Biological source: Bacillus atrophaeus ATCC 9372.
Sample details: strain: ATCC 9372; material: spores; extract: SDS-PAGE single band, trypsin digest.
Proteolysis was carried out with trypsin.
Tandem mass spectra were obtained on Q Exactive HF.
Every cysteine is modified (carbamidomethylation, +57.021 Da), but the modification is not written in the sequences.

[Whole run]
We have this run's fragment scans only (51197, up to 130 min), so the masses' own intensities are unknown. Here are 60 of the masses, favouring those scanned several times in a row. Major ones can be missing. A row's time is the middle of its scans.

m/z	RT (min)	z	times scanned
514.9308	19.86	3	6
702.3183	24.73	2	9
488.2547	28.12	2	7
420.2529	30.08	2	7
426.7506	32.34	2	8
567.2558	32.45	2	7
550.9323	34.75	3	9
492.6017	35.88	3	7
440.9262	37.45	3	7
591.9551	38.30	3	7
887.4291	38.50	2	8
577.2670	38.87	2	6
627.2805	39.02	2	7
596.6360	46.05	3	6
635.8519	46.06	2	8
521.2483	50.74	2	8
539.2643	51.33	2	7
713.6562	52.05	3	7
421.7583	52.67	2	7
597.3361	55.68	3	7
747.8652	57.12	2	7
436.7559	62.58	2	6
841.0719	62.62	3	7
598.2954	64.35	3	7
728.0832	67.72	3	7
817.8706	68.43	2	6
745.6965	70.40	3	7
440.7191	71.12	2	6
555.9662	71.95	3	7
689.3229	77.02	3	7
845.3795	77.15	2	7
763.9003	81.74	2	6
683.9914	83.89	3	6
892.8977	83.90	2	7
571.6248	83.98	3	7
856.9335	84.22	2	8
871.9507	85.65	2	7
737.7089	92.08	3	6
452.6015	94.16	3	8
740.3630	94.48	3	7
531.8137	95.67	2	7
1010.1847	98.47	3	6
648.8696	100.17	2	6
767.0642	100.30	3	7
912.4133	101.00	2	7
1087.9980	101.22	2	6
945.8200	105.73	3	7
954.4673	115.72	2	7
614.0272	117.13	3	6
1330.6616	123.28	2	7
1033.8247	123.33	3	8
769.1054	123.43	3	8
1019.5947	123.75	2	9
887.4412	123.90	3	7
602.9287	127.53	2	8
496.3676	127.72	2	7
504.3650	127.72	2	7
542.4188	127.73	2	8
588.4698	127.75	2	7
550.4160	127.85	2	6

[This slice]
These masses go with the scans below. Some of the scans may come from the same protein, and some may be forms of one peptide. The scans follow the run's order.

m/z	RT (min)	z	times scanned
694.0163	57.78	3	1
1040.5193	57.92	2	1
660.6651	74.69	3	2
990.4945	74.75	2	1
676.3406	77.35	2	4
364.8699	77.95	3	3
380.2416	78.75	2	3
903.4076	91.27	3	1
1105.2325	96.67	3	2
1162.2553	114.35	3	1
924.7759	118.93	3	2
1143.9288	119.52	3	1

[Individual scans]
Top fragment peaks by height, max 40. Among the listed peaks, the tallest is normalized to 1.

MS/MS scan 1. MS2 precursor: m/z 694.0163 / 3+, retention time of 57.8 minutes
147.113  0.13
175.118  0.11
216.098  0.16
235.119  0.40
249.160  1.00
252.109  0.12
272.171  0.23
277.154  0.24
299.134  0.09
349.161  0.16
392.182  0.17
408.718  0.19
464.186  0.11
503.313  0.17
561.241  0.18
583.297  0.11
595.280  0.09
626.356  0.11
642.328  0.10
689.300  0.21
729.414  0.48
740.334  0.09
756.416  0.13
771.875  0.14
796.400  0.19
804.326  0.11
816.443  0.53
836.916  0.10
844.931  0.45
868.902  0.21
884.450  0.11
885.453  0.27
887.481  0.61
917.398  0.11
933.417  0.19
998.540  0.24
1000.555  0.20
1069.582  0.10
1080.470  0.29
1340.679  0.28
Proposed peptide: YIDPHNPDQLASPEKLDK (confidence 99%)
Protein: Leucine--tRNA ligase (leuS, A0ABM5M0D6)
Peak labels:
m/z 147.113: y1
m/z 235.119: PH internal
m/z 249.160: a2
m/z 252.109: HN internal
m/z 277.154: b2
m/z 349.161: PHN internal
m/z 392.182: b3
m/z 464.186: DPHN internal
m/z 503.313: y4
m/z 561.241: PHNPD internal
m/z 689.300: PHNPDQ internal
m/z 729.414: y6
m/z 740.334: b6
m/z 796.400: y14^2+
m/z 816.443: y7
m/z 844.931: y15^2+
m/z 887.481: y8
m/z 1000.555: y9
m/z 1080.470: b9

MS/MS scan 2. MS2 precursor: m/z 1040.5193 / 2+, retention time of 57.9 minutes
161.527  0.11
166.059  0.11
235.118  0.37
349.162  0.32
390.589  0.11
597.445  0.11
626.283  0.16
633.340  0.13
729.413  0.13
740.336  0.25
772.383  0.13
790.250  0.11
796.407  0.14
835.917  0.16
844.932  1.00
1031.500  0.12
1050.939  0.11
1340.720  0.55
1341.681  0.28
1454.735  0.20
The same neutral mass as scan 1, in a different charge state and at about the same time. The peaks in common include that scan's b6, y6, y14^2+ and y15^2+.
Proposed peptide: YIDPHNPDQLASPEKLDK (confidence 90%)
Protein: Leucine--tRNA ligase (leuS, A0ABM5M0D6)
Peak labels:
m/z 235.118: PH internal
m/z 349.162: PHN internal
m/z 729.413: y6
m/z 740.336: b6
m/z 796.407: y14^2+
m/z 844.932: y15^2+
m/z 1454.735: y13

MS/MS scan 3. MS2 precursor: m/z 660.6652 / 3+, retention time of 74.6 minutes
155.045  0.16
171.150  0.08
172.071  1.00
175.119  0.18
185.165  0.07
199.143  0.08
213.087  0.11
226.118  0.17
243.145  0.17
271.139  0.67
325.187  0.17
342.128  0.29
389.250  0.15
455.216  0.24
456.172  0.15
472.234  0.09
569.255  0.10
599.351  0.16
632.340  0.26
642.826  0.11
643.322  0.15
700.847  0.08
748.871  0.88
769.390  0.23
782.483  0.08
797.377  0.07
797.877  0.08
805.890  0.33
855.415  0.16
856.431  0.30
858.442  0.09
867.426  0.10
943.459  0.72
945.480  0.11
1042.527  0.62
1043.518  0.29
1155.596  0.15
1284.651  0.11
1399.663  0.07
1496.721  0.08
Proposed peptide: GNVVNPDEIVSSHGADTLR (confidence 99%)
Protein: Leucine--tRNA ligase (leuS, A0ABM5M0D6)
Peak labels:
m/z 155.045: b2-NH3
m/z 171.150: VV-CO internal
m/z 172.071: b2
m/z 175.119: y1
m/z 199.143: VV internal
m/z 213.087: PD internal
m/z 243.145: a3
m/z 271.139: b3
m/z 342.128: PDE internal
m/z 389.250: y3
m/z 455.216: PDEI internal
m/z 456.172: NPDE internal
m/z 472.234: y9^2+
m/z 632.340: y6
m/z 642.826: y12^2+
m/z 643.322: y12^2+ 13C
m/z 748.871: y14^2+
m/z 769.390: y7
m/z 797.377: y15-NH3^2+
m/z 797.877: y15-NH3^2+ 13C
m/z 805.890: y15^2+
m/z 855.415: y16^2+
m/z 856.431: y8
m/z 943.459: y9
m/z 1042.527: y10
m/z 1155.596: y11
m/z 1284.651: y12
m/z 1399.663: y13
m/z 1496.721: y14

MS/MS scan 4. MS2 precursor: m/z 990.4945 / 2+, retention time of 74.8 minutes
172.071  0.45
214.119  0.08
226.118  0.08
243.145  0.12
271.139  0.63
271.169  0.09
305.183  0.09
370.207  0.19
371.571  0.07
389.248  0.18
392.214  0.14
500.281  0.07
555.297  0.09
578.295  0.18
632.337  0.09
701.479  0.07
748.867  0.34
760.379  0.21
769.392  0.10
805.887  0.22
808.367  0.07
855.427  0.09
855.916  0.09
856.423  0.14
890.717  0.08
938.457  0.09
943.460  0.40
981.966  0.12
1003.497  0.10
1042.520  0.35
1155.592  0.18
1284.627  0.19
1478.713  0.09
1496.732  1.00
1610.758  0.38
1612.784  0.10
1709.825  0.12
The same neutral mass as scan 3, in a different charge state and at about the same time. Shared peaks include scan 3's y8, y9, y10, y11, y14, y14^2+, y15^2+ and y16^2+.
Proposed peptide: GNVVNPDEIVSSHGADTLR (confidence 99%)
Protein: Leucine--tRNA ligase (leuS, A0ABM5M0D6)
Peak labels:
m/z 172.071: b2
m/z 214.119: NV internal
m/z 243.145: a3
m/z 271.139: b3
m/z 370.207: b4
m/z 389.248: y3
m/z 632.337: y6
m/z 748.867: y14^2+
m/z 769.392: y7
m/z 805.887: y15^2+
m/z 855.427: y16^2+
m/z 856.423: y8
m/z 938.457: b9
m/z 943.460: y9
m/z 981.966: precursor-NH3^2+
m/z 1042.520: y10
m/z 1155.592: y11
m/z 1478.713: y14-H2O
m/z 1496.732: y14
m/z 1610.758: y15
m/z 1709.825: y16

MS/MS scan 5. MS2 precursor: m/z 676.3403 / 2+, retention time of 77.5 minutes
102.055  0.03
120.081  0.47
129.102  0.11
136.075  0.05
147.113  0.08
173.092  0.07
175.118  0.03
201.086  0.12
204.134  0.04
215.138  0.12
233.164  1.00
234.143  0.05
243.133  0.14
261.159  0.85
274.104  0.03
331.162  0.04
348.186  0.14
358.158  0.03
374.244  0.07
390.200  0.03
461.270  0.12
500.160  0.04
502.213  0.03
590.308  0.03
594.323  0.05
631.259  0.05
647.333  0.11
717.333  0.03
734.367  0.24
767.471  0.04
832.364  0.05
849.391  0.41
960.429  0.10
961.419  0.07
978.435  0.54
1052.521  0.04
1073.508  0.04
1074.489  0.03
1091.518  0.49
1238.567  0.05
Proposed peptide: LFIEDSGELNSK (confidence 99%)
Protein: Leucine--tRNA ligase (leuS, A0ABM5M0D6)
Peak labels:
m/z 102.055: immonium E
m/z 120.081: immonium F
m/z 129.102: y1-H2O
m/z 147.113: y1
m/z 215.138: IE-CO internal
m/z 233.164: a2
m/z 234.143: y2
m/z 243.133: IE internal
m/z 261.159: b2
m/z 274.104: SGE internal
m/z 331.162: y3-NH3
m/z 348.186: y3
m/z 358.158: IED internal
m/z 374.244: b3
m/z 390.200: FIE internal
m/z 461.270: y4
m/z 590.308: y5
m/z 647.333: y6
m/z 717.333: y7-NH3
m/z 734.367: y7
m/z 832.364: y8-NH3
m/z 849.391: y8
m/z 960.429: y9-H2O
m/z 978.435: y9
m/z 1073.508: y10-H2O
m/z 1074.489: y10-NH3
m/z 1091.518: y10

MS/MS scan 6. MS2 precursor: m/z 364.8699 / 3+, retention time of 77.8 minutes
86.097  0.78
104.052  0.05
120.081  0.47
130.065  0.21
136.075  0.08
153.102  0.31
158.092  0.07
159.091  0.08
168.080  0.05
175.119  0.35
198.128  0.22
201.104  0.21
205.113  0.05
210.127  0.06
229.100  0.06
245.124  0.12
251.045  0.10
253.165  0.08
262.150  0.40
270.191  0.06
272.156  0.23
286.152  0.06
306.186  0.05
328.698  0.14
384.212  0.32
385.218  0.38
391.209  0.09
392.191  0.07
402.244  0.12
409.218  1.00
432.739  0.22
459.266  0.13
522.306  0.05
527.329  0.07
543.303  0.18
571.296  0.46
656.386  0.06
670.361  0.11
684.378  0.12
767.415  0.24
Proposed peptide: LRDWLFSR (confidence 99%)
Protein: Leucine--tRNA ligase (leuS, A0ABM5M0D6)
Peak labels:
m/z 86.097: immonium L/I
m/z 120.081: immonium F
m/z 158.092: y1-NH3
m/z 159.091: immonium W
m/z 175.119: y1
m/z 205.113: y3^2+
m/z 245.124: y2-NH3
m/z 253.165: b2-NH3
m/z 262.150: y2
m/z 270.191: b2
m/z 286.152: b4^2+
m/z 385.218: b3
m/z 391.209: y3-H2O
m/z 392.191: y3-NH3
m/z 409.218: y3
m/z 522.306: y4
m/z 543.303: a4
m/z 571.296: b4
m/z 656.386: a5
m/z 684.378: b5

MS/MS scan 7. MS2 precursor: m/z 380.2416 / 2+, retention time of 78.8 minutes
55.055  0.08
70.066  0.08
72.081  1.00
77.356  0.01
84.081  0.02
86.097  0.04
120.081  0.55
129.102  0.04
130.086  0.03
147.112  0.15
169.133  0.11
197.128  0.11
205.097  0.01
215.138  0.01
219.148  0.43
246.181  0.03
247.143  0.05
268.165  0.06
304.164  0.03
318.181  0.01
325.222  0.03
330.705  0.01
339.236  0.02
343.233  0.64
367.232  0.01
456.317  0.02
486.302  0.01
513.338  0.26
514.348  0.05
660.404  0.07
Proposed peptide: VFGLPVK (confidence 99%)
Protein: Leucine--tRNA ligase (leuS, A0ABM5M0D6)
Peak labels:
m/z 70.066: immonium P
m/z 72.081: immonium V
m/z 84.081: immonium K-NH3
m/z 86.097: immonium L/I
m/z 120.081: immonium F
m/z 129.102: y1-H2O
m/z 130.086: y1-NH3
m/z 147.112: y1
m/z 169.133: PV-CO internal
m/z 197.128: PV internal
m/z 205.097: FG internal
m/z 219.148: a2
m/z 246.181: y2
m/z 247.143: b2
m/z 268.165: GLP internal
m/z 304.164: b3
m/z 318.181: FGL internal
m/z 325.222: y3-H2O
m/z 330.705: y6^2+
m/z 343.233: y3
m/z 367.232: GLPV internal
m/z 456.317: y4
m/z 513.338: y5
m/z 660.404: y6

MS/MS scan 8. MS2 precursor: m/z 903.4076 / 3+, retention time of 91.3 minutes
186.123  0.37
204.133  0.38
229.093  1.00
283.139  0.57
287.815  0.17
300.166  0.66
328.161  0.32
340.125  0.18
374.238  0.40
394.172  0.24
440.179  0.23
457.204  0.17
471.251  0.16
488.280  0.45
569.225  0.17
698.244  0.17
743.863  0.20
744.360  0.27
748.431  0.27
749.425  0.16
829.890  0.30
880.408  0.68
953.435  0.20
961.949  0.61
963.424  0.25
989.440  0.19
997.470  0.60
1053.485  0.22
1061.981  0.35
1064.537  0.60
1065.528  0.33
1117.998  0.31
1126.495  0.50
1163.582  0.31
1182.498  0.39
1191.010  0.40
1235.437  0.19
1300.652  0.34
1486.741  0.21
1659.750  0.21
Proposed peptide: GGNVEEEAYTGDGEHVNSDFLNGLGK (confidence 99%)
Protein: Leucine--tRNA ligase (leuS, A0ABM5M0D6)
Peak labels:
m/z 186.123: y2-H2O
m/z 204.133: y2
m/z 229.093: b3
m/z 300.166: a4
m/z 328.161: b4
m/z 374.238: y4
m/z 440.179: b5-NH3
m/z 457.204: b5
m/z 471.251: y5-NH3
m/z 488.280: y5
m/z 569.225: b6-NH3
m/z 743.863: y14^2+
m/z 744.360: y14^2+ 13C
m/z 748.431: y7
m/z 829.890: y16^2+
m/z 880.408: y17^2+
m/z 953.435: y18-NH3^2+
m/z 961.949: y18^2+
m/z 997.470: y19^2+
m/z 1053.485: y20-NH3^2+
m/z 1061.981: y20^2+
m/z 1064.537: y10
m/z 1117.998: y21-NH3^2+
m/z 1126.495: y21^2+
m/z 1163.582: y11
m/z 1182.498: y22-NH3^2+
m/z 1191.010: y22^2+
m/z 1300.652: y12
m/z 1486.741: y14

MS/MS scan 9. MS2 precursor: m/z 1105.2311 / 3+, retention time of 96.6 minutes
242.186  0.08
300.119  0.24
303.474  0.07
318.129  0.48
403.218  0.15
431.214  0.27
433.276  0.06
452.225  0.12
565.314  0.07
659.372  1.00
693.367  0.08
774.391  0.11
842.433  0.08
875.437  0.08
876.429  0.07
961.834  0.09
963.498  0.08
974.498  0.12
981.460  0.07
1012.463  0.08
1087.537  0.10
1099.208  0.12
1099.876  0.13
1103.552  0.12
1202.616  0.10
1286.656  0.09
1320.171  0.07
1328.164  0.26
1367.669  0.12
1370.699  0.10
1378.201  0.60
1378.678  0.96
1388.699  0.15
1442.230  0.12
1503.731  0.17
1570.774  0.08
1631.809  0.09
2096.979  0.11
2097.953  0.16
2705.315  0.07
Proposed peptide: TSEIKPSGTGESPLANIKDWVEVTDPETGKK (confidence 90%)
Protein: Leucine--tRNA ligase (leuS, A0ABM5M0D6)
Peak labels:
m/z 242.186: IK internal
m/z 300.119: b3-H2O
m/z 318.129: b3
m/z 403.218: a4
m/z 431.214: b4
m/z 433.276: y4
m/z 659.372: y6
m/z 774.391: y7
m/z 875.437: y8
m/z 963.498: b19^2+
m/z 974.498: y9
m/z 1087.537: b11
m/z 1099.208: precursor-H2O^3+
m/z 1103.552: y10
m/z 1202.616: y11
m/z 1328.164: b25^2+
m/z 1367.669: b14-NH3
m/z 1370.699: y12-H2O
m/z 1378.201: y26^2+
m/z 1388.699: y12
m/z 1442.230: y27^2+
m/z 1503.731: y13
m/z 1631.809: y14

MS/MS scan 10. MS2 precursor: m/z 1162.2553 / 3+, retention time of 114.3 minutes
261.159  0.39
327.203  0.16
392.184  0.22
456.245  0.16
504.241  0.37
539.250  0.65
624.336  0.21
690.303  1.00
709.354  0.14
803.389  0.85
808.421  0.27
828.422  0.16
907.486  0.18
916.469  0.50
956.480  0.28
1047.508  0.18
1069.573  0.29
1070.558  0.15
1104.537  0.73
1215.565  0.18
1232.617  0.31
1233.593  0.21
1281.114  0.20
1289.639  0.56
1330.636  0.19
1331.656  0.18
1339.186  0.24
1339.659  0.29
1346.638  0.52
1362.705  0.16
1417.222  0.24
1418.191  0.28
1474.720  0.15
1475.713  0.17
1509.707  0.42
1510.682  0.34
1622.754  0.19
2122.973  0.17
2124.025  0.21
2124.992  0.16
Proposed peptide: FLYDIGVVPTKEPFQQLYNQGMILGENNEK (confidence 99%)
Protein: Leucine--tRNA ligase (leuS, A0ABM5M0D6)
Peak labels:
m/z 261.159: b2
m/z 327.203: PTK internal
m/z 392.184: LYD internal
m/z 456.245: PTKE internal
m/z 504.241: y4
m/z 539.250: b4
m/z 690.303: y6
m/z 709.354: b6
m/z 803.389: y7
m/z 808.421: b7
m/z 907.486: b8
m/z 916.469: y8
m/z 1047.508: y9
m/z 1104.537: y10
m/z 1215.565: y11-NH3
m/z 1232.617: y11
m/z 1281.114: y22-NH3^2+
m/z 1289.639: y22^2+
m/z 1330.636: y23-NH3^2+
m/z 1339.186: y23^2+
m/z 1346.638: y12
m/z 1362.705: b12
m/z 1417.222: y25^2+
m/z 1509.707: y13
m/z 1622.754: y14

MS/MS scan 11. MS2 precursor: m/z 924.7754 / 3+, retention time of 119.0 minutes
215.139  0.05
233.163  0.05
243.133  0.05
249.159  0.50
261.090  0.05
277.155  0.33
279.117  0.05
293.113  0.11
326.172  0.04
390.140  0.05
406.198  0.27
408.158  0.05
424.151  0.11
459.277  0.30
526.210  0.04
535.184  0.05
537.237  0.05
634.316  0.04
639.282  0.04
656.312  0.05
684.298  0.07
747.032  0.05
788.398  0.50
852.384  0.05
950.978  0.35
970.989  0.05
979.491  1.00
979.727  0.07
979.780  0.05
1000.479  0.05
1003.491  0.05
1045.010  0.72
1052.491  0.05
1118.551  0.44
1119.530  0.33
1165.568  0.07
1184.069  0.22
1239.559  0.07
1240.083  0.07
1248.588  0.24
Proposed peptide: LYEMFMGPLDASIAWSESGLDGARR (confidence 90%)
Protein: Leucine--tRNA ligase (leuS, A0ABM5M0D6)
Peak labels:
m/z 249.159: a2
m/z 261.090: EM internal
m/z 277.155: b2
m/z 279.117: MF internal
m/z 293.113: YE internal
m/z 326.172: PLD internal
m/z 406.198: b3
m/z 408.158: EMF internal
m/z 424.151: YEM internal
m/z 459.277: y4
m/z 537.237: b4
m/z 656.312: a5
m/z 684.298: b5
m/z 788.398: y15^2+
m/z 950.978: y18^2+
m/z 979.491: y19^2+
m/z 1045.010: y20^2+
m/z 1118.551: y21^2+
m/z 1184.069: y22^2+
m/z 1240.083: y23-NH3^2+
m/z 1248.588: y23^2+

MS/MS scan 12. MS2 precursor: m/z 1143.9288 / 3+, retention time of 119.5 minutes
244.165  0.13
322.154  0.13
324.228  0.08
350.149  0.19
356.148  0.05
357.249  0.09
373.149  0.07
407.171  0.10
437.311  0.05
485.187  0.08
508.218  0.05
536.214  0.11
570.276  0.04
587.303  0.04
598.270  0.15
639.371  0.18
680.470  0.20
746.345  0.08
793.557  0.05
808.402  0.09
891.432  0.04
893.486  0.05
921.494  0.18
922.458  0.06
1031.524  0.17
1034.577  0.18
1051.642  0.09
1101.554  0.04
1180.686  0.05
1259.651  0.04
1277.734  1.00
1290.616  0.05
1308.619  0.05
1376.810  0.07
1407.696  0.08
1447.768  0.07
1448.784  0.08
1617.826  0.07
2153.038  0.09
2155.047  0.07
Proposed peptide: YWGEPIPIIHWEDGTSTAVPEEELPLILPK (confidence 90%)
Protein: Leucine--tRNA ligase (leuS, A0ABM5M0D6)
Peak labels:
m/z 244.165: y2
m/z 322.154: a2
m/z 324.228: IPI internal
m/z 350.149: b2
m/z 357.249: y3
m/z 373.149: WGE internal
m/z 407.171: b3
m/z 437.311: IPII internal
m/z 485.187: PEEE internal
m/z 508.218: a4
m/z 536.214: b4
m/z 598.270: PEEEL internal
m/z 639.371: y11^2+
m/z 680.470: y6
m/z 746.345: b6
m/z 793.557: y7
m/z 1051.642: y9
m/z 1180.686: y10
m/z 1277.734: y11
m/z 1376.810: y12
m/z 1447.768: y26^2+
m/z 2153.038: b19

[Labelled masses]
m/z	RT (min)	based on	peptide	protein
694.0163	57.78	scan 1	YIDPHNPDQLASPEKLDK	leuS
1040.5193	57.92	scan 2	YIDPHNPDQLASPEKLDK	leuS
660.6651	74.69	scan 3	GNVVNPDEIVSSHGADTLR	leuS
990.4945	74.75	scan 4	GNVVNPDEIVSSHGADTLR	leuS
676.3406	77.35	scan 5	LFIEDSGELNSK	leuS
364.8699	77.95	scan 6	LRDWLFSR	leuS
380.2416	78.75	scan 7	VFGLPVK	leuS
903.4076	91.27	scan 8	GGNVEEEAYTGDGEHVNSDFLNGLGK	leuS
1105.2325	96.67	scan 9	TSEIKPSGTGESPLANIKDWVEVTDPETGKK	leuS
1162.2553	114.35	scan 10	FLYDIGVVPTKEPFQQLYNQGMILGENNEK	leuS
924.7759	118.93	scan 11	LYEMFMGPLDASIAWSESGLDGARR	leuS
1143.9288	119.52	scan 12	YWGEPIPIIHWEDGTSTAVPEEELPLILPK	leuS

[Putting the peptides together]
- Scans 1, 2, 3, 4, 5, 6, 7, 8, 9, 10, 11 and 12: 10 peptides of Leucine--tRNA ligase (leuS, A0ABM5M0D6). These scans cover residues 351-357, 362-387, 412-419, 422-482, 503-520, 547-576, 582-625 and 633-644 of its 804 residues.